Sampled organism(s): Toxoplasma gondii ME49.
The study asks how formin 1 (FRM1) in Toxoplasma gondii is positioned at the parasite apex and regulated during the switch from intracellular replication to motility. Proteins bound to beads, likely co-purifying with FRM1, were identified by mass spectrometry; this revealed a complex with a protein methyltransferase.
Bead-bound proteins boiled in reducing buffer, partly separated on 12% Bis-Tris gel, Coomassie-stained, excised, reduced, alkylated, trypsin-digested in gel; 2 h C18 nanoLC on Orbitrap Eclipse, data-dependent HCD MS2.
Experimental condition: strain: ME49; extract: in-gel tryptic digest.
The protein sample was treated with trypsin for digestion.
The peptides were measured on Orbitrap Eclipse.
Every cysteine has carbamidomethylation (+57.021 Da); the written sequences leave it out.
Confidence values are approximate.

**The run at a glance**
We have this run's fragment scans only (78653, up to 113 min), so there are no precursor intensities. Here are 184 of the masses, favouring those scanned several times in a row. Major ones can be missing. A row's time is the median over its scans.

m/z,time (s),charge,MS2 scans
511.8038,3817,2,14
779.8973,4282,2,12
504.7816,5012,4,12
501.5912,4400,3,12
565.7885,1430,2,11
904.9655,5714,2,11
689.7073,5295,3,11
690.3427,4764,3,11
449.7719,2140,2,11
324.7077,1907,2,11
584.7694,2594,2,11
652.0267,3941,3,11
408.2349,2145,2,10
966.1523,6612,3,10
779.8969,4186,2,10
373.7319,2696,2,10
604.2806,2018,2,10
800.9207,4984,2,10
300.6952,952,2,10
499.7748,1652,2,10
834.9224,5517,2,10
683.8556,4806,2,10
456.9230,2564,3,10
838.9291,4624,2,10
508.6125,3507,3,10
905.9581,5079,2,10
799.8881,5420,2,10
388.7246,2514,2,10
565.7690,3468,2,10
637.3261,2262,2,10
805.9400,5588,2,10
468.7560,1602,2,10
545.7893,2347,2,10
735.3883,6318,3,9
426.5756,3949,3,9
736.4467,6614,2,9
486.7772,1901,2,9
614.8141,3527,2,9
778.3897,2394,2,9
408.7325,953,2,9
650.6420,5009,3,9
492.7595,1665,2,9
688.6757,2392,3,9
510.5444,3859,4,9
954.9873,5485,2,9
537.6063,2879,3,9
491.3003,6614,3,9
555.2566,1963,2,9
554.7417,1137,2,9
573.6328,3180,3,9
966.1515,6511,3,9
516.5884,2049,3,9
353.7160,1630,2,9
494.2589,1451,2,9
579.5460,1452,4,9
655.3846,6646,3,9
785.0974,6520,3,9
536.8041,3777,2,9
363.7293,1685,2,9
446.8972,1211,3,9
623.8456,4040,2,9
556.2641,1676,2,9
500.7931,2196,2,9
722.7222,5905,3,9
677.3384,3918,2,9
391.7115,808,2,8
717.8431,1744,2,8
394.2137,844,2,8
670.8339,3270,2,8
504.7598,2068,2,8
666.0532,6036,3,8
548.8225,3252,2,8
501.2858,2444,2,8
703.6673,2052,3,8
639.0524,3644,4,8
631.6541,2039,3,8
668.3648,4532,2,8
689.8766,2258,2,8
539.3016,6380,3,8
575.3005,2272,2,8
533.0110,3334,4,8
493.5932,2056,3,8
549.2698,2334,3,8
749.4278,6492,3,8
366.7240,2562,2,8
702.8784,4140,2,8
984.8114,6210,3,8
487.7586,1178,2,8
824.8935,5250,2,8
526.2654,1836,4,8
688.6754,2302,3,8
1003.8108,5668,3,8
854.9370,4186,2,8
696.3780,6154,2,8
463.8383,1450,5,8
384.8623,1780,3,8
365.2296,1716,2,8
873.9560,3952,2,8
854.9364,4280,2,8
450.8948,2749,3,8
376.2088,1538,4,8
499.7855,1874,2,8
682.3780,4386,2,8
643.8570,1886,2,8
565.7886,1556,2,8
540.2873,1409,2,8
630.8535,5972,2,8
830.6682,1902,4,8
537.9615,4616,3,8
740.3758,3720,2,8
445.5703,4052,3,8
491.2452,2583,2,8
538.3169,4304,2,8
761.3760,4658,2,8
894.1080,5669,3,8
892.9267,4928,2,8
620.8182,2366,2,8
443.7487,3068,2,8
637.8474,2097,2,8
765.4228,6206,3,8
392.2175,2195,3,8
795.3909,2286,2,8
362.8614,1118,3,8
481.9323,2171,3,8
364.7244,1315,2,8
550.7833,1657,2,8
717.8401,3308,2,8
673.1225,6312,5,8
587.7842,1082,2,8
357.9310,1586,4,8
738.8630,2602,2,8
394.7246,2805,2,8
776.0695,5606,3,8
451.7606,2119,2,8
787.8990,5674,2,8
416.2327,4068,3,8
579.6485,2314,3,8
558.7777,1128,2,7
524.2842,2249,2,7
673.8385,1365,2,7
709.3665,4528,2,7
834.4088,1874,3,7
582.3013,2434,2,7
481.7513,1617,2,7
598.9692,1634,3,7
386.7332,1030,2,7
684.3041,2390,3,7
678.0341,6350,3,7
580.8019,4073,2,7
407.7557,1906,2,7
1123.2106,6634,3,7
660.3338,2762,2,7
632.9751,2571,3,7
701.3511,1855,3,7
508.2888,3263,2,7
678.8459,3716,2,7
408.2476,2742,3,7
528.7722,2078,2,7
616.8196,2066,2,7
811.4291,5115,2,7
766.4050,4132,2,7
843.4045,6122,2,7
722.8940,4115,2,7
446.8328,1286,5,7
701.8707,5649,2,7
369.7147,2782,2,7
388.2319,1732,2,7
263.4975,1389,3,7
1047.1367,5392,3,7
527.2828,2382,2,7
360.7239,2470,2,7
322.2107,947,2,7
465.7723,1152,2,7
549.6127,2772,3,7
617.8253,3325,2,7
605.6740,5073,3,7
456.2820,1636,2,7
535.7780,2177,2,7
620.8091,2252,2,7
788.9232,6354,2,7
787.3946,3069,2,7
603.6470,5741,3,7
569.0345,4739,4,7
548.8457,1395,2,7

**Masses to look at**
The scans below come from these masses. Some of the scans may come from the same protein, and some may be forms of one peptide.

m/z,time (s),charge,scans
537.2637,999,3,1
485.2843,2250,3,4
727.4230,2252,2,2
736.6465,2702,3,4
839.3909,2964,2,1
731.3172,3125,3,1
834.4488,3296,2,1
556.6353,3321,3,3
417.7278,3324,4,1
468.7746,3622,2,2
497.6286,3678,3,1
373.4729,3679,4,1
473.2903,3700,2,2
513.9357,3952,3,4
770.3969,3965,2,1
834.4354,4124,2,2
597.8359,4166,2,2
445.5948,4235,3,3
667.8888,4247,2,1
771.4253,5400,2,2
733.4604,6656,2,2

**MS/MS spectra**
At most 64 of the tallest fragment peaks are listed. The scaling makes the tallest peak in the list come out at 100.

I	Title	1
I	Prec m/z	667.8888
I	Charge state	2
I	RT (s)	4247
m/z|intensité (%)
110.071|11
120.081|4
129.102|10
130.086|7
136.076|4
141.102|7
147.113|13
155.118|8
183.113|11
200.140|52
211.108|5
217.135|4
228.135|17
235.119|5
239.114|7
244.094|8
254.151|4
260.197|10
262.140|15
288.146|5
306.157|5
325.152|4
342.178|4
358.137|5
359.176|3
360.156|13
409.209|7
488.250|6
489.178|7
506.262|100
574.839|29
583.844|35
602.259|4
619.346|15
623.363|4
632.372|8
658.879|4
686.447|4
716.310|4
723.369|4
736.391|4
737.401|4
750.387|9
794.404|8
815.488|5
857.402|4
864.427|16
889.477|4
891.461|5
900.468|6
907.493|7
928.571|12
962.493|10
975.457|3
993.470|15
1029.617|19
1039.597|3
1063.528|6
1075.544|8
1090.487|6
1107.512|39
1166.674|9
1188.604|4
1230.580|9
Proposed sequence: APHTLELEAILK (99%)
Protein: Rhoptry neck protein RON3 (RON3, S8EX30)
Ions assigned:
| m/z | ion |
|---|---|
| 583.844 | y_10^2+ |
| 574.839 | y_10-18^2+ |
| 1029.617 | y_9 |
| 147.113 | y_1 |
| 928.571 | y_8 |
| 110.071 | imm(H) |
| 962.493 | b_9 |
| 260.197 | y_2 |
| 129.102 | y_1-18 |
| 1166.674 | y_10 |
| 632.372 | y_11^2+ |
| 141.102 | a_2 |
| 130.086 | y_1-17 |
| 288.146 | b_3-18 |
| 815.488 | y_7 |
| 306.157 | b_3 |
| 891.461 | b_8 |
| 658.879 | parent-18^2+ |
| 623.363 | y_11-18^2+ |
| 686.447 | y_6 |
Probable co-eluting peptide: NLNENMLPFDK (2+, m/z 667.82): b_2 228.135, y_2 262.140, b_3 342.178, y_3 409.209, y_4 506.262, y_5 619.346, y_6 750.387, y_7 864.427, y_8 993.470, y_9 1107.512

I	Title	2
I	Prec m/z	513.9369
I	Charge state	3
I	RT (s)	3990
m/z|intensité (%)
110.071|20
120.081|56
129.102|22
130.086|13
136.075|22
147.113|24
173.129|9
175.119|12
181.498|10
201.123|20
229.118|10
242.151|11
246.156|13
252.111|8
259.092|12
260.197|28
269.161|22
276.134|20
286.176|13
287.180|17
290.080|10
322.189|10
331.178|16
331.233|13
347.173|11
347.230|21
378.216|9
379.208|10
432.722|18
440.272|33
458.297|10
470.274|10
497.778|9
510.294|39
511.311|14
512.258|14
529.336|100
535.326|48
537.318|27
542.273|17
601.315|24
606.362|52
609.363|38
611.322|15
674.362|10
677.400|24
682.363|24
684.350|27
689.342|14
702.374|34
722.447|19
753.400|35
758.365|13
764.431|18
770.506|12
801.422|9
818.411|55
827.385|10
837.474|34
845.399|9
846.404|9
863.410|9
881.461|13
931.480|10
Proposed sequence: LAHGYFSSAAGFALK (99%)
Protein: Rhoptry neck protein RON3 (RON3, S8EX30)
Ions assigned:
| m/z | ion |
|---|---|
| 120.081 | imm(F) |
| 606.362 | y_6 |
| 535.326 | y_5 |
| 260.197 | y_2 |
| 147.113 | y_1 |
| 677.400 | y_7 |
| 129.102 | y_1-18 |
| 136.075 | imm(Y) |
| 110.071 | imm(H) |
| 276.134 | internal-AGF |
| 764.431 | y_8 |
| 542.273 | b_5 |
| 689.342 | b_6 |
| 331.233 | y_3 |
| 758.365 | b_7-18 |
| 130.086 | y_1-17 |
| 347.173 | internal-AAGF |
| 379.208 | b_4 |
| 322.189 | b_3 |
| 846.404 | b_8-18 isotope |
| 845.399 | b_8-18 |
| 863.410 | b_8 |

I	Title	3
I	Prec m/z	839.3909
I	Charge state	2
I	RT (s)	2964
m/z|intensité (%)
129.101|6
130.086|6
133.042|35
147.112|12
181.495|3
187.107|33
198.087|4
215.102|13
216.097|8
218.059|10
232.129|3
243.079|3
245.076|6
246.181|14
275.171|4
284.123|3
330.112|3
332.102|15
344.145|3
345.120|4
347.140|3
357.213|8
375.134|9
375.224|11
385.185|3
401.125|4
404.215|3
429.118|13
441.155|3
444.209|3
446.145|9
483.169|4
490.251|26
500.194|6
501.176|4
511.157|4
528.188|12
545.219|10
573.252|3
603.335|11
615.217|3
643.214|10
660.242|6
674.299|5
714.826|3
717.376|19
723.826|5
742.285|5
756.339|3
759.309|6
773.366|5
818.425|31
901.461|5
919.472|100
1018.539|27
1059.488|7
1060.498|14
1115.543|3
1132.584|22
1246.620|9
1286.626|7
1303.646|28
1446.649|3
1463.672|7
Proposed sequence: DVCGNNVTTNIDEVK (99%)
Protein: Rhoptry neck protein RON3 (RON3, S8EX30)
Ions assigned:
| m/z | ion |
|---|---|
| 919.472 | y_8 |
| 133.042 | imm(C(cam)) |
| 187.107 | a_2 |
| 818.425 | y_7 |
| 1303.646 | y_12 |
| 1018.539 | y_9 |
| 490.251 | y_4 |
| 1132.584 | y_10 |
| 717.376 | y_6 |
| 332.102 | internal-CGN |
| 246.181 | y_2 |
| 215.102 | b_2 |
| 528.188 | b_5-18 |
| 147.112 | y_1 |
| 603.335 | y_5 |
| 375.224 | y_3 |
| 218.059 | internal-CG |
| 643.214 | b_6-17 |
| 1246.620 | y_11 |
| 446.145 | internal-CGNN |
| 375.134 | b_3 |
| 357.213 | y_3-18 |
| 216.097 | internal-TN |
| 1463.672 | y_13 |
| 1286.626 | y_12-17 |
| 130.086 | y_1-17 |
| 660.242 | b_6 |
| 129.101 | y_1-18 |
| 245.076 | internal-DE |
| 759.309 | b_7 |
| 901.461 | y_8-18 |
| 773.366 | y_14-17^2+ |
| 742.285 | b_7-17 |
| 723.826 | y_13-17^2+ |
| 198.087 | internal-TN-18 |
| 347.140 | a_3 |
| 444.209 | internal-TNID |
| 344.145 | internal-DEV |
| 1446.649 | y_13-17 |
| 385.185 | internal-GNNV |

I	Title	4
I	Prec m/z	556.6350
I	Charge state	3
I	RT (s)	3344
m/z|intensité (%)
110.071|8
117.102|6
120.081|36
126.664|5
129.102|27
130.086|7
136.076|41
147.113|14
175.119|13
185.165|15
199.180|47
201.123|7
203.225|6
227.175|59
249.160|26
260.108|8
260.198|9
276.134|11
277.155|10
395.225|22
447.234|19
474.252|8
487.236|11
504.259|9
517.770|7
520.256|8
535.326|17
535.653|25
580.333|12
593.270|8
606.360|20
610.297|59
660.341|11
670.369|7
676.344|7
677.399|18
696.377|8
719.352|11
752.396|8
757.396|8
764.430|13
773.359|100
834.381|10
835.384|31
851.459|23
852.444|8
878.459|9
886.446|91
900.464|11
Against scan 2, this peptide measures about 128.09 Da heavier. The peaks in common include scan 2's y_1, y_2, y_5, y_6, y_7 and y_8. Shifted by that mass: that scan's b_5 to 670.369 (b_6 here).
Proposed sequence: KLAHGYFSSAAGFALK (99%)
Protein: Rhoptry neck protein RON3 (RON3, S8EX30)
Ions assigned:
| m/z | ion |
|---|---|
| 886.446 | b_8-18 |
| 136.076 | imm(Y) |
| 120.081 | imm(F) |
| 129.102 | y_1-18 |
| 851.459 | y_9 |
| 606.360 | y_6 |
| 677.399 | y_7 |
| 535.326 | y_5 |
| 147.113 | y_1 |
| 764.430 | y_8 |
| 276.134 | internal-AGF |
| 260.198 | y_2 |
| 752.396 | b_15-18^2+ |
| 110.071 | imm(H) |
| 670.369 | b_6 |
| 130.086 | y_1-17 |

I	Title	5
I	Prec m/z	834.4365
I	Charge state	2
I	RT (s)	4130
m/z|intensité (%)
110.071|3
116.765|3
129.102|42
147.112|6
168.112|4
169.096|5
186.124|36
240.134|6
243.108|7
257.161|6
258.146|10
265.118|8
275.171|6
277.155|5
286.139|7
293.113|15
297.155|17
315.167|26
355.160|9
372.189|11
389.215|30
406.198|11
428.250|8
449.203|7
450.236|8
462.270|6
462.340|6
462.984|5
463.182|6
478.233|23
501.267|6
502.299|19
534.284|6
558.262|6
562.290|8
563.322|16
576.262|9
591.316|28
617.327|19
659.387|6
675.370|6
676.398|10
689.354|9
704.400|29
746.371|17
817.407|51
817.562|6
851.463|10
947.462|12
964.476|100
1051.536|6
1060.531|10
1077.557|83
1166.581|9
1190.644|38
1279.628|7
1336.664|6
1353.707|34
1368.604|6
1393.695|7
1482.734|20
Proposed sequence: GKEYLLFAEDINQK (99%)
Protein: Rhoptry neck protein RON3 (RON3, S8EX30)
Ions assigned:
| m/z | ion |
|---|---|
| 964.476 | y_8 |
| 1077.557 | y_9 |
| 817.407 | y_7 |
| 129.102 | y_1-18 |
| 1190.644 | y_10 |
| 186.124 | b_2 |
| 1353.707 | y_11 |
| 389.215 | y_3 |
| 704.400 | b_6 |
| 591.316 | b_5 |
| 315.167 | b_3 |
| 478.233 | b_4 |
| 1482.734 | y_12 |
| 502.299 | y_4 |
| 617.327 | y_5 |
| 746.371 | y_6 |
| 297.155 | b_3-18 |
| 563.322 | a_5 |
| 293.113 | internal-EY |
| 372.189 | y_3-17 |
| 406.198 | internal-EYL |
| 851.463 | b_7 |
| 258.146 | y_2-17 |
| 1060.531 | y_9-17 |
| 1166.581 | b_10 |
| 450.236 | a_4 |
| 265.118 | internal-EY-28 |
| 243.108 | internal-NQ |
| 1393.695 | b_12 |
| 275.171 | y_2 |
| 1336.664 | y_11-17 |
| 1051.536 | b_9 |
| 463.182 | internal-FAED |
| 147.112 | y_1 |
| 257.161 | y_2-18 |
| 277.155 | internal-YL |
| 169.096 | b_2-17 |
| 168.112 | b_2-18 |

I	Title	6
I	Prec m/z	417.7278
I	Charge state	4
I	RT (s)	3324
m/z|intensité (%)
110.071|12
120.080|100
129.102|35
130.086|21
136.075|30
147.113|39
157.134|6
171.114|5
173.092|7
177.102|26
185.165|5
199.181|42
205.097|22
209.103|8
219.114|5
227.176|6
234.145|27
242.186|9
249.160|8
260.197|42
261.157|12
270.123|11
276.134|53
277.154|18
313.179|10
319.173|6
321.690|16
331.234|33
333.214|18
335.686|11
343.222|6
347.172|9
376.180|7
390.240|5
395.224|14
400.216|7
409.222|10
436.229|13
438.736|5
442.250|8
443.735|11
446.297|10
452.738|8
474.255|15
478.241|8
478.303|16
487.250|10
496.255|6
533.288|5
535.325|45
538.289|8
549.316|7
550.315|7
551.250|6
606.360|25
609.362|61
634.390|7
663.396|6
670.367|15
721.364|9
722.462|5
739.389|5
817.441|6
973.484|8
The same neutral mass as scan 4, at another charge and at about the same time. Shared peaks include that scan's b_6, y_1, y_2, y_5 and y_6.
Proposed sequence: KLAHGYFSSAAGFALK (99%)
Protein: Rhoptry neck protein RON3 (RON3, S8EX30)
Ions assigned:
| m/z | ion |
|---|---|
| 120.080 | imm(F) |
| 276.134 | internal-AGF |
| 535.325 | y_5 |
| 260.197 | y_2 |
| 147.113 | y_1 |
| 129.102 | y_1-18 |
| 331.234 | y_3 |
| 136.075 | imm(Y) |
| 177.102 | internal-GF-28 |
| 606.360 | y_6 |
| 205.097 | internal-GF |
| 130.086 | y_1-17 |
| 478.303 | y_4 |
| 670.367 | b_6 |
| 110.071 | imm(H) |
| 443.735 | b_8-18^2+ |
| 335.686 | b_6^2+ |
| 409.222 | b_7^2+ |
| 487.250 | b_9-18^2+ |
| 347.172 | internal-AAGF |
| 242.186 | b_2 |
| 452.738 | b_8^2+ |
| 209.103 | internal-AH |
| 973.484 | b_9-18 |
| 400.216 | b_7-18^2+ |
| 496.255 | b_9^2+ |
| 817.441 | b_7 |
| 219.114 | internal-FA |

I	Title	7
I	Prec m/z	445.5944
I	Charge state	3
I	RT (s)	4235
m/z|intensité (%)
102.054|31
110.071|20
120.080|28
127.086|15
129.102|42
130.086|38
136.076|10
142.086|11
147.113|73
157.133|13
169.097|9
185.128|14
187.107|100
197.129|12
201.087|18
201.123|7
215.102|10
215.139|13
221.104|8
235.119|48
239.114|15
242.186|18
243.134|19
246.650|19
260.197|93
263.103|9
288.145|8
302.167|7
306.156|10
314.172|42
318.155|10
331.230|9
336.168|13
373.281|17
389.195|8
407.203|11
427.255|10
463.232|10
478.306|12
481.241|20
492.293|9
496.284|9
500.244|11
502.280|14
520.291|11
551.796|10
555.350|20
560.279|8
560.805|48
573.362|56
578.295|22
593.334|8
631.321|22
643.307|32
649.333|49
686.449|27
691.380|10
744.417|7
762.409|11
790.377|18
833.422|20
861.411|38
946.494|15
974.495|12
Same neutral mass as scan 1, in a different charge state and at about the same time. The peaks in common include that scan's b_3, y_1, y_2 and y_6.
Proposed sequence: APHTLELEAILK (99%)
Protein: Rhoptry neck protein RON3 (RON3, S8EX30)
Ions assigned:
| m/z | ion |
|---|---|
| 260.197 | y_2 |
| 147.113 | y_1 |
| 573.362 | y_5 |
| 649.333 | b_6 |
| 129.102 | y_1-18 |
| 314.172 | internal-LEA |
| 130.086 | y_1-17 |
| 102.054 | imm(E) |
| 686.449 | y_6 |
| 578.295 | internal-PHTLE |
| 631.321 | b_6-18 |
| 481.241 | internal-HTLE |
| 110.071 | imm(H) |
| 555.350 | y_5-18 |
| 242.186 | y_2-18 |
| 373.281 | y_3 |
| 502.280 | b_5-18 |
| 336.168 | internal-PHT |
| 520.291 | b_5 |
| 762.409 | b_7 |
| 407.203 | b_4 |
| 318.155 | internal-PHT-18 |
| 306.156 | b_3 |
| 427.255 | internal-LEAI |
| 691.380 | internal-PHTLEL |
| 492.293 | a_5 |
| 169.097 | b_2 |
| 288.145 | b_3-18 |
| 389.195 | b_4-18 |

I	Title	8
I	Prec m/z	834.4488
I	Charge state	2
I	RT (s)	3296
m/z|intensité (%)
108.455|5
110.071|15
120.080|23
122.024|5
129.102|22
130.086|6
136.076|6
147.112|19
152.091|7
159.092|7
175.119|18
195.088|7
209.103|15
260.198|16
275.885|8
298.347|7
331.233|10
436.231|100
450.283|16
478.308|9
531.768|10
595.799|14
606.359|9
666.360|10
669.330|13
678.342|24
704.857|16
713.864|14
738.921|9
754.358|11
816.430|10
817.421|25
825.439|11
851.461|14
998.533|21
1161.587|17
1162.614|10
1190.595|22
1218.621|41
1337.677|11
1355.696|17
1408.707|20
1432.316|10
Same neutral mass as scan 4, at another charge. The peaks in common include that scan's y_1, y_2, y_6 and y_9.
Proposed sequence: KLAHGYFSSAAGFALK (99%)
Protein: Rhoptry neck protein RON3 (RON3, S8EX30)
Ions assigned:
| m/z | ion |
|---|---|
| 1218.621 | y_12 |
| 817.421 | b_7 |
| 678.342 | y_13^2+ |
| 120.080 | imm(F) |
| 1190.595 | b_12 |
| 129.102 | y_1-18 |
| 998.533 | y_10 |
| 1408.707 | b_14 |
| 147.112 | y_1 |
| 1161.587 | y_11 |
| 1355.696 | y_13 |
| 260.198 | y_2 |
| 450.283 | b_4 |
| 704.857 | b_14^2+ |
| 209.103 | internal-AH |
| 110.071 | imm(H) |
| 713.864 | y_14^2+ |
| 595.799 | b_12^2+ |
| 851.461 | y_9 |
| 669.330 | b_13^2+ |
| 1337.677 | b_13 |
| 825.439 | parent-18^2+ |
| 531.768 | b_10^2+ |
| 331.233 | y_3 |
| 606.359 | y_6 |
| 478.308 | y_4 |
| 195.088 | internal-HG |
| 130.086 | y_1-17 |
| 136.076 | imm(Y) |

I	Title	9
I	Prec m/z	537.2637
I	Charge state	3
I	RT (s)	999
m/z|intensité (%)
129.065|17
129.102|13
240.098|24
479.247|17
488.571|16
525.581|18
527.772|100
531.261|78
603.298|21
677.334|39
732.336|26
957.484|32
Proposed sequence: QQANNPPKEAEMPR (90%)
Protein: Rhoptry neck protein RON3 (RON3, S8EX30)
Ions assigned:
| m/z | ion |
|---|---|
| 527.772 | y_9^2+ |
| 531.261 | parent-18^3+ |
| 677.334 | y_12^2+ |
| 957.484 | y_8 |
| 732.336 | y_6 |
| 240.098 | b_2-17 |
| 603.298 | y_5 |
| 479.247 | y_8^2+ |

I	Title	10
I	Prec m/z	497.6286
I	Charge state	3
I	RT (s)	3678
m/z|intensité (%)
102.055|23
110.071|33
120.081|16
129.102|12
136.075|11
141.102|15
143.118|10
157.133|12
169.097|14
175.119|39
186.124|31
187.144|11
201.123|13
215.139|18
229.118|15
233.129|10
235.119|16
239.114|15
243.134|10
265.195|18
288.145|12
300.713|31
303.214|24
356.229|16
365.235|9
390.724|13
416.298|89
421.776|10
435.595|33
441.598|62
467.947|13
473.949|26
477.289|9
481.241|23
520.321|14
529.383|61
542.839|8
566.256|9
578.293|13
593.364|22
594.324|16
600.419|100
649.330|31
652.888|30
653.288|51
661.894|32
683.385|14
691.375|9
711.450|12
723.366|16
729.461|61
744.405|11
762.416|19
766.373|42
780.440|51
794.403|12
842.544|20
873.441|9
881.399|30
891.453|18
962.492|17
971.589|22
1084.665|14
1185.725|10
Against scan 1, the neutral mass is about 156.10 Da heavier. The peaks in common include that scan's b_8 and b_9. Shifted by that mass: scan 1's y_1 to 303.214 (y_2 here), y_2 to 416.298 (y_3 here), y_6 to 842.544 (y_7 here), y_7 to 971.589 (y_8 here), y_8 to 1084.665 (y_9 here).
Proposed sequence: APHTLELEAILKR (99%)
Protein: Rhoptry neck protein RON3 (RON3, S8EX30)
Ions assigned:
| m/z | ion |
|---|---|
| 600.419 | y_5 |
| 416.298 | y_3 |
| 441.598 | y_11^3+ |
| 529.383 | y_4 |
| 729.461 | y_6 |
| 175.119 | y_1 |
| 110.071 | imm(H) |
| 661.894 | y_11^2+ |
| 649.330 | b_6 |
| 300.713 | y_5^2+ |
| 652.888 | y_11-18^2+ |
| 473.949 | y_12^3+ |
| 303.214 | y_2 |
| 481.241 | internal-HTLE |
| 102.055 | imm(E) |
| 593.364 | y_10^2+ |
| 971.589 | y_8 |
| 842.544 | y_7 |
| 762.416 | b_7 |
| 215.139 | internal-TL |
| 891.453 | b_8 |
| 265.195 | y_4^2+ |
| 962.492 | b_9 |
| 356.229 | y_6-18^2+ |
| 235.119 | internal-PH |
| 141.102 | a_2 |
| 239.114 | internal-HT |
| 1084.665 | y_9 |
| 169.097 | b_2 |
| 578.293 | internal-PHTLE |
| 288.145 | b_3-18 |
| 711.450 | y_6-18 |
| 744.405 | b_7-18 |
| 187.144 | internal-TL-28 |
| 243.134 | internal-LE |
| 1185.725 | y_10 |
| 421.776 | y_7^2+ |
| 365.235 | y_6^2+ |
| 873.441 | b_8-18 |
| 691.375 | internal-PHTLEL |
| 477.289 | y_8-18^2+ |
| 542.839 | y_9^2+ |
Probable co-eluting peptide: LDISDEFR (2+, m/z 497.75): b_2 229.118, y_4 566.256, y_5 653.288, y_6 766.373, y_7 881.399

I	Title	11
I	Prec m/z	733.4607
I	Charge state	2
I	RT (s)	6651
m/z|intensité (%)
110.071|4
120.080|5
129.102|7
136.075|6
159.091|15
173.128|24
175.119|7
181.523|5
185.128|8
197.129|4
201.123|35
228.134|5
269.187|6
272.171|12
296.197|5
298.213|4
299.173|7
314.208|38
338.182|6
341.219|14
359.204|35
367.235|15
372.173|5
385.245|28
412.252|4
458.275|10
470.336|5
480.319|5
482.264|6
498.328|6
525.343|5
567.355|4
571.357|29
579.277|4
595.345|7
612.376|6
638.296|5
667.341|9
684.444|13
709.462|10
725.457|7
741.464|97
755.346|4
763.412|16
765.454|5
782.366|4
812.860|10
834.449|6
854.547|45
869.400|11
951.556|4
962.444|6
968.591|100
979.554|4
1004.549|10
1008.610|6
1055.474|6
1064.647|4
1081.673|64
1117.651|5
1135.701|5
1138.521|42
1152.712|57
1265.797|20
Proposed sequence: SLLALNLGILVSPR (99%)
Protein: Rhoptry neck protein RON3 (RON3, S8EX30)
Ions assigned:
| m/z | ion |
|---|---|
| 968.591 | y_9 |
| 741.464 | y_7 |
| 1081.673 | y_10 |
| 1152.712 | y_11 |
| 854.547 | y_8 |
| 314.208 | b_3 |
| 201.123 | b_2 |
| 359.204 | y_3 |
| 571.357 | y_5 |
| 385.245 | b_4 |
| 173.128 | a_2 |
| 1265.797 | y_12 |
| 367.235 | b_4-18 |
| 341.219 | internal-LNL |
| 684.444 | y_6 |
| 272.171 | y_2 |
| 458.275 | y_4 |
| 185.128 | internal-LA |
| 725.457 | b_7 |
| 595.345 | b_6-17 |
| 175.119 | y_1 |
| 299.173 | internal-ALN |
| 498.328 | b_5 |
| 612.376 | b_6 |
| 296.197 | b_3-18 |
| 765.454 | b_8-17 |
| 228.134 | internal-LN |
| 480.319 | b_5-18 |
| 470.336 | a_5 |
| 298.213 | internal-LLA |
| 1064.647 | y_10-17 |
| 951.556 | y_9-17 |
Probable co-eluting peptide: KLPSVLALGEWLDFSHPCVDSIEYR (4+, m/z 733.63): y_2 338.182, b_5 525.343, y_5 667.341, b_7 709.462, y_6 782.366, b_10 1008.610, y_9 1138.521

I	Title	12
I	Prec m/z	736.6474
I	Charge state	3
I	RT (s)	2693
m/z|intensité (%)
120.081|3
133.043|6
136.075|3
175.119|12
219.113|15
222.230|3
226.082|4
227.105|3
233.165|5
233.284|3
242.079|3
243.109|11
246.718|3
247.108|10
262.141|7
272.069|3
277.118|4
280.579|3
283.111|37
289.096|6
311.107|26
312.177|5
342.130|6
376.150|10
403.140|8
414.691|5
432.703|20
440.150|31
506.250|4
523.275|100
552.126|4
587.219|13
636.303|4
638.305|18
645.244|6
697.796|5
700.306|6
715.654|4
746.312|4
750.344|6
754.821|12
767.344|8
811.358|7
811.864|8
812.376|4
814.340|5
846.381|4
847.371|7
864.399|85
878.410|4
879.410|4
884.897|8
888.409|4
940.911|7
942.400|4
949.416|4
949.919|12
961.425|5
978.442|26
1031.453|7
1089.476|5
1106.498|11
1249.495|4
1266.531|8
Proposed sequence: M(+15.99)YEFINQCQNPEDPNHR (99%)
Protein: Rhoptry neck protein RON3 (RON3, S8EX30)
Ions assigned:
| m/z | ion |
|---|---|
| 523.275 | y_4 |
| 864.399 | y_7 |
| 283.111 | a_2 |
| 440.150 | b_3 |
| 311.107 | b_2 |
| 978.442 | y_8 |
| 432.703 | y_7^2+ |
| 638.305 | y_5 |
| 587.219 | b_4 |
| 175.119 | y_1 |
| 754.821 | y_12^2+ |
| 1106.498 | y_9 |
| 243.109 | internal-NQ |
| 376.150 | b_3-64 |
| 247.108 | b_2-64 |
| 811.864 | y_13^2+ isotope |
| 403.140 | internal-NQC |
| 767.344 | y_6 |
| 884.897 | y_14^2+ |
| 1266.531 | y_10 |
| 811.358 | y_13^2+ |
| 847.371 | y_7-17 |
| 262.141 | y_4^2+ |
| 940.911 | y_15-17^2+ |
| 342.130 | internal-PED |
| 133.043 | imm(C(cam)) |
| 750.344 | b_6-64 |
| 289.096 | internal-QC |
| 700.306 | b_5 |
| 814.340 | b_6 |
| 312.177 | y_2 |
| 697.796 | y_11^2+ |
| 1089.476 | y_9-17 |
| 942.400 | b_7 |
| 746.312 | y_12-17^2+ |
| 879.410 | b_7-64 isotope |
| 506.250 | y_4-17 |
| 277.118 | internal-EF |
| 949.416 | y_15^2+ |
| 846.381 | y_7-18 |
| 878.410 | b_7-64 |
| 1249.495 | y_10-17 |
| 636.303 | b_5-64 |
| 227.105 | internal-PE |
| 136.075 | imm(Y) |
| 120.081 | imm(F) |

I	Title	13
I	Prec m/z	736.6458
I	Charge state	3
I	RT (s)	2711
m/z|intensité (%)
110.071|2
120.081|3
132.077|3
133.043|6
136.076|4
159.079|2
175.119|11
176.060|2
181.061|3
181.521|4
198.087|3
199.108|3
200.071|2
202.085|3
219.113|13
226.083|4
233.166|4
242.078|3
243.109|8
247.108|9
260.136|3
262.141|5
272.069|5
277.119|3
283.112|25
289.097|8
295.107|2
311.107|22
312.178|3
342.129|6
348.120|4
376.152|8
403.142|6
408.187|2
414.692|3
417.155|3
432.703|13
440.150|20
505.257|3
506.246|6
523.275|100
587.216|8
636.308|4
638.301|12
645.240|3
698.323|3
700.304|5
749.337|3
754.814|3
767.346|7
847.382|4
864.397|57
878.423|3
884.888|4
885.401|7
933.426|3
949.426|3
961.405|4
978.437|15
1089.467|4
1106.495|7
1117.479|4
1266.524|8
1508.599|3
Same precursor as scan 12 and at about the same time. The peaks in common include scan 12's y_7, y_7^2+, y_8, y_9, y_10, y_12^2+, y_14^2+ and y_15^2+.
Proposed sequence: M(+15.99)YEFINQCQNPEDPNHR (99%)
Protein: Rhoptry neck protein RON3 (RON3, S8EX30)
Ions assigned:
| m/z | ion |
|---|---|
| 523.275 | y_4 |
| 864.397 | y_7 |
| 283.112 | a_2 |
| 311.107 | b_2 |
| 440.150 | b_3 |
| 978.437 | y_8 |
| 432.703 | y_7^2+ |
| 638.301 | y_5 |
| 175.119 | y_1 |
| 247.108 | b_2-64 |
| 376.152 | b_3-64 |
| 243.109 | internal-NQ |
| 587.216 | b_4 |
| 1266.524 | y_10 |
| 289.097 | internal-QC |
| 1106.495 | y_9 |
| 767.346 | y_6 |
| 403.142 | internal-NQC |
| 342.129 | internal-PED |
| 133.043 | imm(C(cam)) |
| 506.246 | y_4-17 |
| 262.141 | y_4^2+ |
| 700.304 | b_5 |
| 1089.467 | y_9-17 |
| 636.308 | b_5-64 |
| 847.382 | y_7-17 |
| 961.405 | y_8-17 |
| 884.888 | y_14^2+ |
| 136.076 | imm(Y) |
| 120.081 | imm(F) |
| 312.178 | y_2 |
| 277.119 | internal-EF |
| 754.814 | y_12^2+ |
| 949.426 | y_15^2+ |
| 749.337 | y_6-18 |
| 417.155 | internal-QCQ |
| 110.071 | imm(H) |

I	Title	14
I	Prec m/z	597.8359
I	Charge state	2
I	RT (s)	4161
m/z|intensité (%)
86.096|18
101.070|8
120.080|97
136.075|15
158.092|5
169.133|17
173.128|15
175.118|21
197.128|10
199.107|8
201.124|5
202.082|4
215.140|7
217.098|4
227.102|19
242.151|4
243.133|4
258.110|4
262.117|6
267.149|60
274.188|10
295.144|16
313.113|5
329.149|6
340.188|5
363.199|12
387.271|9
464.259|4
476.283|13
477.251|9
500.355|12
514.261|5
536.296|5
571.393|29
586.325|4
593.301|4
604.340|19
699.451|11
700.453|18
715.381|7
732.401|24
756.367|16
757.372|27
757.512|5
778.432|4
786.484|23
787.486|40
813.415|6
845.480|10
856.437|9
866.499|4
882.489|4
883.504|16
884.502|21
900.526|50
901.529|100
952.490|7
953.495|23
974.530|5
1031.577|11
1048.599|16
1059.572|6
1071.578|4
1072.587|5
Proposed sequence: FFNSQALIVR (99%)
Protein: Rhoptry neck protein RON3 (RON3, S8EX30)
Ions assigned:
| m/z | ion |
|---|---|
| 120.080 | imm(F) |
| 267.149 | a_2 |
| 900.526 | y_8 |
| 571.393 | y_5 |
| 786.484 | y_7 |
| 175.118 | y_1 |
| 86.096 | imm(L/I) |
| 295.144 | b_2 |
| 883.504 | y_8-17 |
| 500.355 | y_4 |
| 699.451 | y_6 |
| 274.188 | y_2 |
| 387.271 | y_3 |
| 101.070 | imm(Q) |
| 158.092 | y_1-17 |
Probable co-eluting peptide: YNDQSLPEIQQLSTR (3+, m/z 597.97): y_3 363.199, y_4 476.283, y_5 604.340, y_6 732.401, y_7 845.480, y_8 974.530, y_9 1071.578

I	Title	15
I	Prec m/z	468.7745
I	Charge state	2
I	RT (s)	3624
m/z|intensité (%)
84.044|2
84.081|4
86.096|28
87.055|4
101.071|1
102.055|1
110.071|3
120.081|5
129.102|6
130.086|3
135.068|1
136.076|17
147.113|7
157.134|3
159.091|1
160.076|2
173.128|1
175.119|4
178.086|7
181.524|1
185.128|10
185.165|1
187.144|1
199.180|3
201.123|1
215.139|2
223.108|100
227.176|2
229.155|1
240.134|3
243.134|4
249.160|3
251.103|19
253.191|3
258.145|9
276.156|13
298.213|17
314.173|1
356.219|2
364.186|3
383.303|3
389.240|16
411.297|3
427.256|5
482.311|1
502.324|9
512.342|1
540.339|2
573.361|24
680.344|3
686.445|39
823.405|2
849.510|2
Proposed sequence: SYLAIIEK (99%)
Protein: Rhoptry neck protein RON3 (RON3, S8EX30)
Ions assigned:
| m/z | ion |
|---|---|
| 223.108 | a_2 |
| 686.445 | y_6 |
| 86.096 | imm(L/I) |
| 573.361 | y_5 |
| 251.103 | b_2 |
| 298.213 | internal-LAI |
| 136.076 | imm(Y) |
| 389.240 | y_3 |
| 276.156 | y_2 |
| 185.128 | internal-LA |
| 258.145 | y_2-18 |
| 502.324 | y_4 |
| 147.113 | y_1 |
| 129.102 | y_1-18 |
| 427.256 | internal-AIIE |
| 84.081 | imm(K-17) |
| 243.134 | internal-IE |
| 130.086 | y_1-17 |
| 411.297 | internal-LAII |
| 157.134 | internal-LA-28 |
| 199.180 | internal-II-28 |
| 364.186 | b_3 |
| 215.139 | internal-IE-28 |
| 356.219 | internal-IIE |
| 227.176 | internal-II |
| 849.510 | y_7 |
| 84.044 | imm(E-18) |
| 102.055 | imm(E) |

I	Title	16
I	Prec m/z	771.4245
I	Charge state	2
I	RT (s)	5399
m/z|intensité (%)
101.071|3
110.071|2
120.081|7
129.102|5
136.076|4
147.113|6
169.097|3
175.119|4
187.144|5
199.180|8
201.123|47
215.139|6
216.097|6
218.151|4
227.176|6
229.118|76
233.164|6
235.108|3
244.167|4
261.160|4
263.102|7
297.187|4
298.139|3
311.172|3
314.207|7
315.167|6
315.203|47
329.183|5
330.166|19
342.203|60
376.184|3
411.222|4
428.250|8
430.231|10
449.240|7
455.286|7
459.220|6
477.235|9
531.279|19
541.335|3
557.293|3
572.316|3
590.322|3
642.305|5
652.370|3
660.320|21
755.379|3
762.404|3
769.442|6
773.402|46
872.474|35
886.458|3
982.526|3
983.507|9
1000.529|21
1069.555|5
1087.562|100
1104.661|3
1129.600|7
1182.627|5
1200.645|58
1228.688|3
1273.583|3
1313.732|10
Proposed sequence: DLLLSQVIETDPAK (99%)
Protein: Rhoptry neck protein RON3 (RON3, S8EX30)
Ions assigned:
| m/z | ion |
|---|---|
| 1087.562 | y_10 |
| 229.118 | b_2 |
| 342.203 | b_3 |
| 1200.645 | y_11 |
| 315.203 | y_3 |
| 201.123 | a_2 |
| 773.402 | y_7 |
| 872.474 | y_8 |
| 1000.529 | y_9 |
| 660.320 | y_6 |
| 531.279 | y_5 |
| 430.231 | y_4 |
| 1313.732 | y_12 |
| 983.507 | y_9-17 |
| 199.180 | internal-LL-28 |
| 428.250 | internal-LSQV |
| 455.286 | b_4 |
| 314.207 | a_3 |
| 315.167 | internal-SQV |
| 227.176 | internal-LL |
| 216.097 | internal-SQ |
| 769.442 | b_7 |
| 147.113 | y_1 |
| 329.183 | internal-LSQ |
| 1069.555 | y_10-18 |
| 642.305 | y_6-18 |
| 129.102 | y_1-18 |
| 1182.627 | y_11-18 |
| 218.151 | y_2 |
| 169.097 | internal-PA |
| 311.172 | internal-LSQ-18 |
| 101.071 | imm(Q) |
| 652.370 | b_6-18 |
| 982.526 | y_9-18 |

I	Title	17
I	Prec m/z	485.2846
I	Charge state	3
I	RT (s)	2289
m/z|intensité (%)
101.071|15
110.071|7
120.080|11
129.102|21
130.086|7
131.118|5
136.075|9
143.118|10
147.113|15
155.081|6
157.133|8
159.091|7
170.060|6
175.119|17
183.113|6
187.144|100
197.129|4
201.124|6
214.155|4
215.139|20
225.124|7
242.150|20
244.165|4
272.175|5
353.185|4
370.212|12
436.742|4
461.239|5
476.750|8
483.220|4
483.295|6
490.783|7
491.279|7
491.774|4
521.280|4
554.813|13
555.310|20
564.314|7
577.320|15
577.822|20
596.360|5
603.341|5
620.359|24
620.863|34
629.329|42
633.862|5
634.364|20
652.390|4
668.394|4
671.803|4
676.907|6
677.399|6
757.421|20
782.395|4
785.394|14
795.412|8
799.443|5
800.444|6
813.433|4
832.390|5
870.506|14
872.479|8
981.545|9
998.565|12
Proposed sequence: TLLQQIKPANAEK (99%)
Protein: Rhoptry neck protein RON3 (RON3, S8EX30)
Ions assigned:
| m/z | ion |
|---|---|
| 187.144 | a_2 |
| 629.329 | y_6 |
| 620.863 | y_11^2+ isotope |
| 620.359 | y_11^2+ |
| 129.102 | y_1-18 |
| 242.150 | internal-LQ |
| 757.421 | y_7 |
| 555.310 | y_10-17^2+ |
| 215.139 | b_2 |
| 147.113 | y_1 |
| 101.071 | imm(Q) |
| 870.506 | y_8 |
| 554.813 | y_10-18^2+ |
| 998.565 | y_9 |
| 370.212 | y_7-18^2+ |
| 981.545 | y_9-17 |
| 491.279 | y_9-17^2+ |
| 490.783 | y_9-18^2+ |
| 130.086 | y_1-17 |
| 676.907 | y_12^2+ |
| 483.295 | internal-LLQQ |
| 461.239 | y_4 |
| 214.155 | internal-LQ-28 |
| 668.394 | y_12-17^2+ |
| 197.129 | b_2-18 |
| 483.220 | internal-PANAE |

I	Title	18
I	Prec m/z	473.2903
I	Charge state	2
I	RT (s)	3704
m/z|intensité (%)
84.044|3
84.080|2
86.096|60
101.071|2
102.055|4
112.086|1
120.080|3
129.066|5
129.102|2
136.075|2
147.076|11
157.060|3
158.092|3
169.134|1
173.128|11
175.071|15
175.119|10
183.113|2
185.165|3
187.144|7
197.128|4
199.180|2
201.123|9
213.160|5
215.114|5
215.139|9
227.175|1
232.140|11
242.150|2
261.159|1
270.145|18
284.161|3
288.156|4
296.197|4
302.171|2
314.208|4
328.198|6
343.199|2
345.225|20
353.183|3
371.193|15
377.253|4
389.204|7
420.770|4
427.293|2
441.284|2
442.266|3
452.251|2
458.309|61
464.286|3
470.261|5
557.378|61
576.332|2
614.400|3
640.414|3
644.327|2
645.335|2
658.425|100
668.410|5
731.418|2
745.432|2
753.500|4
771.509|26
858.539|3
Proposed sequence: SSLTVILGR (99%)
Protein: Rhoptry neck protein RON3 (RON3, S8EX30)
Ions assigned:
| m/z | ion |
|---|---|
| 658.425 | y_6 |
| 557.378 | y_5 |
| 458.309 | y_4 |
| 86.096 | imm(L/I) |
| 771.509 | y_7 |
| 345.225 | y_3 |
| 270.145 | b_3-18 |
| 371.193 | b_4-18 |
| 175.071 | b_2 |
| 232.140 | y_2 |
| 173.128 | internal-SL-28 |
| 147.076 | a_2 |
| 175.119 | y_1 |
| 215.139 | internal-LT |
| 201.123 | internal-SL |
| 187.144 | internal-LT-28 |
| 389.204 | b_4 |
| 328.198 | y_3-17 |
| 470.261 | b_5-18 |
| 213.160 | internal-VI |
| 215.114 | y_2-17 |
| 296.197 | internal-LTV-18 |
| 314.208 | internal-LTV |
| 377.253 | y_7-18^2+ |
| 197.128 | internal-LT-18 |
| 753.500 | y_7-18 |
| 288.156 | b_3 |
| 420.770 | y_8-18^2+ |
| 284.161 | internal-SLT-18 |
| 157.060 | b_2-18 |
| 858.539 | y_8 |
| 158.092 | y_1-17 |
| 640.414 | y_6-18 |
| 185.165 | internal-VI-28 |
| 464.286 | parent-18^2+ |
| 441.284 | y_4-17 |
| 183.113 | internal-SL-18 |
| 427.293 | internal-LTVI |
| 302.171 | internal-SLT |
| 199.180 | internal-IL-28 |
| 112.086 | imm(R-17) |
| 227.175 | internal-IL |

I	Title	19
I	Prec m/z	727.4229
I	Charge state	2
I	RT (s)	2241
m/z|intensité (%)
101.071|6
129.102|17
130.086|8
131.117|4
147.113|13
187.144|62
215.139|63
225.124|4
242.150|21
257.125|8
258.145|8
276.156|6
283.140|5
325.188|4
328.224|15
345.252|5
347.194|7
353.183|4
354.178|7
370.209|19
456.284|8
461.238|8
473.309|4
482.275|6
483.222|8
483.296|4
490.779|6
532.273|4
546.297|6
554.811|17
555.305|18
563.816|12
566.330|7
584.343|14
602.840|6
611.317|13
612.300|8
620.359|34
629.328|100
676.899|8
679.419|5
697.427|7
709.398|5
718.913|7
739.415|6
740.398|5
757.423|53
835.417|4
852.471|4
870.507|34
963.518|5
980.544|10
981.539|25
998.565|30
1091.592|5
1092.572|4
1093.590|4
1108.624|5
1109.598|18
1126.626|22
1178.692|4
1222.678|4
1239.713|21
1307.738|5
Same neutral mass as scan 17, in a different charge state. The peaks in common include that scan's y_1, y_4, y_6, y_7, y_8, y_9, y_11^2+ and y_12^2+.
Proposed sequence: TLLQQIKPANAEK (99%)
Protein: Rhoptry neck protein RON3 (RON3, S8EX30)
Ions assigned:
| m/z | ion |
|---|---|
| 629.328 | y_6 |
| 215.139 | b_2 |
| 187.144 | a_2 |
| 757.423 | y_7 |
| 870.507 | y_8 |
| 620.359 | y_11^2+ |
| 998.565 | y_9 |
| 981.539 | y_9-17 |
| 1126.626 | y_10 |
| 242.150 | internal-LQ |
| 1239.713 | y_11 |
| 370.209 | y_7-18^2+ |
| 1109.598 | y_10-17 |
| 555.305 | y_10-17^2+ |
| 554.811 | y_10-18^2+ |
| 129.102 | y_1-18 |
| 328.224 | b_3 |
| 584.343 | b_5 |
| 147.113 | y_1 |
| 611.317 | y_6-18 |
| 563.816 | y_10^2+ |
| 483.222 | internal-PANAE |
| 456.284 | b_4 |
| 130.086 | y_1-17 |
| 258.145 | y_2-18 |
| 257.125 | internal-QQ |
| 676.899 | y_12^2+ |
| 612.300 | y_6-17 |
| 461.238 | y_4 |
| 347.194 | y_3 |
| 566.330 | b_5-18 |
| 354.178 | internal-PANA |
| 697.427 | b_6 |
| 718.913 | parent-17^2+ |
| 276.156 | y_2 |
| 739.415 | y_7-18 |
| 490.779 | y_9-18^2+ |
| 101.071 | imm(Q) |
| 283.140 | internal-PAN |
| 740.398 | y_7-17 |
| 1108.624 | y_10-18 |
| 1307.738 | b_12 |
| 679.419 | b_6-18 |
| 532.273 | y_5 |
| 1222.678 | y_11-17 |
| 483.296 | internal-LLQQ |
| 1178.692 | b_11 |

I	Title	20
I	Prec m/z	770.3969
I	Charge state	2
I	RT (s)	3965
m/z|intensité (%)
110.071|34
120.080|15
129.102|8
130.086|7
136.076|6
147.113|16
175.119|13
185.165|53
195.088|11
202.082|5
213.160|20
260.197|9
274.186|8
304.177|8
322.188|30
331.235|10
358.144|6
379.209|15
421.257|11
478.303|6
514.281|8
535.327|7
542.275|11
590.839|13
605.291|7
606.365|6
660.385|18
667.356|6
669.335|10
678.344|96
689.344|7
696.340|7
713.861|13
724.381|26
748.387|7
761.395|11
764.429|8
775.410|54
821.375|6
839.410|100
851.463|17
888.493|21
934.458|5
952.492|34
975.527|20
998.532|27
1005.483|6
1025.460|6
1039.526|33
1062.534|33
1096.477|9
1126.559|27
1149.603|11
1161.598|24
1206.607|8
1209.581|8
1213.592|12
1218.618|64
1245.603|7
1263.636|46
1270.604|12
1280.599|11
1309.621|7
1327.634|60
The same neutral mass as scan 2, at another charge and at about the same time. Recurring here: scan 2's b_5, b_6, y_1, y_2, y_3, y_5, y_6 and y_8.
Proposed sequence: LAHGYFSSAAGFALK (90%)
Protein: Rhoptry neck protein RON3 (RON3, S8EX30)
Ions assigned:
| m/z | ion |
|---|---|
| 678.344 | y_13^2+ |
| 1218.618 | y_12 |
| 110.071 | imm(H) |
| 322.188 | b_3 |
| 998.532 | y_10 |
| 1161.598 | y_11 |
| 851.463 | y_9 |
| 147.113 | y_1 |
| 379.209 | b_4 |
| 120.080 | imm(F) |
| 713.861 | y_14^2+ |
| 195.088 | internal-HG |
| 761.395 | parent-18^2+ |
| 542.275 | b_5 |
| 1280.599 | b_13 |
| 331.235 | y_3 |
| 669.335 | y_13-18^2+ |
| 260.197 | y_2 |
| 129.102 | y_1-18 |
| 1209.581 | b_12 |
| 304.177 | b_3-18 |
| 514.281 | a_5 |
| 764.429 | y_8 |
| 535.327 | y_5 |
| 130.086 | y_1-17 |
| 689.344 | b_6 |
| 605.291 | b_12^2+ |
| 136.076 | imm(Y) |
| 1005.483 | b_10 |
| 478.303 | y_4 |
| 606.365 | y_6 |
| 934.458 | b_9 |

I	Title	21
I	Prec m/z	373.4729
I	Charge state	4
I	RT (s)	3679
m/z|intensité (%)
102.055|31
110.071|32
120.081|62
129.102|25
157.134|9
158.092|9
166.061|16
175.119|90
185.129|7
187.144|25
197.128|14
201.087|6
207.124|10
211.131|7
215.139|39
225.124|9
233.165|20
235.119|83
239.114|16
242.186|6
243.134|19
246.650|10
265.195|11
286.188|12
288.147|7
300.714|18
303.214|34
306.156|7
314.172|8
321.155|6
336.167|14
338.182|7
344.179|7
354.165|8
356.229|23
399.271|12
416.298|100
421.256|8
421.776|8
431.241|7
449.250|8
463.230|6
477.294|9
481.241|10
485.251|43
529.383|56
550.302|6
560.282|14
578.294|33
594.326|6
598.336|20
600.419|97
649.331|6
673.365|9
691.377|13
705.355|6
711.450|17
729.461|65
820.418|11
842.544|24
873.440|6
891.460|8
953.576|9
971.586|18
The same neutral mass as scan 10, at another charge and at about the same time. Recurring here: that scan's y_4, y_4^2+, y_5, y_5^2+, y_6, y_7, y_7^2+ and y_8.
Proposed sequence: APHTLELEAILKR (99%)
Protein: Rhoptry neck protein RON3 (RON3, S8EX30)
Ions assigned:
| m/z | ion |
|---|---|
| 416.298 | y_3 |
| 600.419 | y_5 |
| 175.119 | y_1 |
| 235.119 | internal-PH |
| 729.461 | y_6 |
| 529.383 | y_4 |
| 215.139 | internal-TL |
| 303.214 | y_2 |
| 578.294 | internal-PHTLE |
| 110.071 | imm(H) |
| 102.055 | imm(E) |
| 187.144 | internal-TL-28 |
| 842.544 | y_7 |
| 356.229 | y_6-18^2+ |
| 243.134 | internal-LE |
| 971.586 | y_8 |
| 300.714 | y_5^2+ |
| 711.450 | y_6-18 |
| 239.114 | internal-HT |
| 197.128 | internal-TL-18 |
| 336.167 | internal-PHT |
| 691.377 | internal-PHTLEL |
| 399.271 | y_3-17 |
| 286.188 | y_2-17 |
| 265.195 | y_4^2+ |
| 481.241 | internal-HTLE |
| 207.124 | internal-PH-28 |
| 953.576 | y_8-18 |
| 477.294 | y_8-18^2+ |
| 157.134 | internal-AI-28 |
| 225.124 | internal-LE-18 |
| 158.092 | y_1-17 |
| 314.172 | internal-LEA |
| 449.250 | internal-PHTL |
| 421.776 | y_7^2+ |
| 891.460 | b_8 |
| 185.129 | internal-AI |
| 306.156 | b_3 |
| 288.147 | b_3-18 |
| 201.087 | internal-EA |
| 649.331 | b_6 |
| 242.186 | internal-LK |
| 873.440 | b_8-18 |

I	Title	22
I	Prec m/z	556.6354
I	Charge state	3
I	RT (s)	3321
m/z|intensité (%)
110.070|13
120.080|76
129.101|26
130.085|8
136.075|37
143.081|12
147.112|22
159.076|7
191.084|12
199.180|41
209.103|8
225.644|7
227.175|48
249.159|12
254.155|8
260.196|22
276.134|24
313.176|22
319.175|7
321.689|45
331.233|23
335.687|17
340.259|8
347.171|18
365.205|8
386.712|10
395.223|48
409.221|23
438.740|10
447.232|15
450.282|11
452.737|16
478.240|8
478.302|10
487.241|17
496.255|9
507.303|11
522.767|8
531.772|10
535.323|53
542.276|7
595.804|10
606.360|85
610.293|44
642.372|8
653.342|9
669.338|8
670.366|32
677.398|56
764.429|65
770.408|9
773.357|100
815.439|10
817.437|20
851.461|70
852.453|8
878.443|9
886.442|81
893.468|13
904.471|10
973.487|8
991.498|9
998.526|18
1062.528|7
The same precursor as scan 4 and at about the same time. The peaks in common include that scan's b_6, y_1, y_2, y_5, y_6, y_7, y_8 and y_9.
Proposed sequence: KLAHGYFSSAAGFALK (99%)
Protein: Rhoptry neck protein RON3 (RON3, S8EX30)
Ions assigned:
| m/z | ion |
|---|---|
| 606.360 | y_6 |
| 120.080 | imm(F) |
| 851.461 | y_9 |
| 764.429 | y_8 |
| 677.398 | y_7 |
| 535.323 | y_5 |
| 136.075 | imm(Y) |
| 670.366 | b_6 |
| 129.101 | y_1-18 |
| 276.134 | internal-AGF |
| 331.233 | y_3 |
| 409.221 | b_7^2+ |
| 260.196 | y_2 |
| 147.112 | y_1 |
| 817.437 | b_7 |
| 347.171 | internal-AAGF |
| 998.526 | y_10 |
| 335.687 | b_6^2+ |
| 452.737 | b_8^2+ |
| 110.070 | imm(H) |
| 143.081 | internal-AA |
| 507.303 | b_5 |
| 450.282 | b_4 |
| 478.302 | y_4 |
| 531.772 | b_10^2+ |
| 904.471 | b_8 |
| 595.804 | b_12^2+ |
| 653.342 | b_6-17 |
| 496.255 | b_9^2+ |
| 991.498 | b_9 |
| 770.408 | y_15^2+ |
| 209.103 | internal-AH |
| 642.372 | a_6 |
| 973.487 | b_9-18 |
| 522.767 | b_10-18^2+ |
| 254.155 | b_5^2+ |
| 130.085 | y_1-17 |
| 669.338 | b_13^2+ |
| 1062.528 | b_10 |
| 159.076 | internal-SA |
| 225.644 | b_4^2+ |

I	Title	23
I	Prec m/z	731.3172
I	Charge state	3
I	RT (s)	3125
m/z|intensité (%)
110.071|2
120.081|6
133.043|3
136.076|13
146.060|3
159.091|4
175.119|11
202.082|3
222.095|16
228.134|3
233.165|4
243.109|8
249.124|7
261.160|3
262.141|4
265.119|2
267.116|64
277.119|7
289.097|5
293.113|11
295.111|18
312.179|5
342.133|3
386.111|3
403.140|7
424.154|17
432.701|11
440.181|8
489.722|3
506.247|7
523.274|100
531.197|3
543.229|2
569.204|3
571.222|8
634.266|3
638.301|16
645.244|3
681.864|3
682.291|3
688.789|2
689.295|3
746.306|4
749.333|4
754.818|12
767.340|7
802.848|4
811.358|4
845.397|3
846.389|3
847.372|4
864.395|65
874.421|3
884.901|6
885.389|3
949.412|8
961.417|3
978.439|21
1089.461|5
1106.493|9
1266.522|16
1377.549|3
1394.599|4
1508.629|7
Against scan 13, the neutral mass is about 15.99 Da lighter. Recurring here: that scan's y_7, y_7^2+, y_8, y_9, y_10, y_12^2+, y_14^2+ and y_15^2+. Shifted by that mass: that scan's b_3 to 424.154, b_4 to 571.222.
Proposed sequence: MYEFINQCQNPEDPNHR (99%)
Protein: Rhoptry neck protein RON3 (RON3, S8EX30)
Ions assigned:
| m/z | ion |
|---|---|
| 523.274 | y_4 |
| 864.395 | y_7 |
| 267.116 | a_2 |
| 978.439 | y_8 |
| 295.111 | b_2 |
| 424.154 | b_3 |
| 1266.522 | y_10 |
| 638.301 | y_5 |
| 136.076 | imm(Y) |
| 754.818 | y_12^2+ |
| 175.119 | y_1 |
| 432.701 | y_7^2+ |
| 293.113 | internal-YE |
| 1106.493 | y_9 |
| 440.181 | internal-YEF |
| 949.412 | y_15^2+ |
| 243.109 | internal-NQ |
| 571.222 | b_4 |
| 277.119 | internal-EF |
| 1508.629 | y_12 |
| 403.140 | internal-NQC |
| 767.340 | y_6 |
| 249.124 | internal-EF-28 |
| 506.247 | y_4-17 |
| 120.081 | imm(F) |
| 884.901 | y_14^2+ |
| 289.097 | internal-QC |
| 1089.461 | y_9-17 |
| 312.179 | y_2 |
| 746.306 | y_12-17^2+ |
| 811.358 | y_13^2+ |
| 233.165 | internal-FI-28 |
| 847.372 | y_7-17 |
| 802.848 | y_13-17^2+ |
| 262.141 | y_4^2+ |
| 749.333 | y_6-18 |
| 689.295 | y_11-18^2+ isotope |
| 133.043 | imm(C(cam)) |
| 489.722 | y_8^2+ |
| 228.134 | internal-IN |
| 846.389 | y_7-18 |
| 1377.549 | y_11-17 |
| 531.197 | internal-NQCQ |
| 261.160 | internal-FI |
| 961.417 | y_8-17 |
| 265.119 | internal-YE-28 |
| 688.789 | y_11-18^2+ |
| 543.229 | a_4 |
| 110.071 | imm(H) |

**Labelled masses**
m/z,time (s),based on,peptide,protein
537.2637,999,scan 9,QQANNPPKEAEMPR,RON3
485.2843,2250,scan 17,TLLQQIKPANAEK,RON3
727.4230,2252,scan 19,TLLQQIKPANAEK,RON3
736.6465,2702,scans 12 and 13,M(+15.99)YEFINQCQNPEDPNHR,RON3
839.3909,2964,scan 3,DVCGNNVTTNIDEVK,RON3
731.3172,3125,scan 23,MYEFINQCQNPEDPNHR,RON3
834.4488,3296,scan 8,KLAHGYFSSAAGFALK,RON3
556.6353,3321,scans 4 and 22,KLAHGYFSSAAGFALK,RON3
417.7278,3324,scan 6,KLAHGYFSSAAGFALK,RON3
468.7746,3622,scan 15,SYLAIIEK,RON3
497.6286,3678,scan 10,APHTLELEAILKR,RON3
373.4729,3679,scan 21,APHTLELEAILKR,RON3
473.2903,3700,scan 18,SSLTVILGR,RON3
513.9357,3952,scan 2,LAHGYFSSAAGFALK,RON3
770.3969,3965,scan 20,LAHGYFSSAAGFALK,RON3
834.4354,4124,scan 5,GKEYLLFAEDINQK,RON3
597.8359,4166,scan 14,FFNSQALIVR,RON3
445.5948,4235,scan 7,APHTLELEAILK,RON3
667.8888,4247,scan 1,APHTLELEAILK,RON3
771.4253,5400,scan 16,DLLLSQVIETDPAK,RON3
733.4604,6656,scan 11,SLLALNLGILVSPR,RON3

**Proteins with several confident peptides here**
- Scans 1, 2, 3, 4, 5, 6, 7, 8, 9, 10, 11, 12, 13, 14, 15, 16, 17, 18, 19, 20, 21, 22 and 23: 14 peptides of Rhoptry neck protein RON3 (RON3, S8EX30). These scans cover residues 476-483, 541-553, 555-568, 582-610, 628-646, 656-687, 692-719 and 746-759 of its 1958 residues.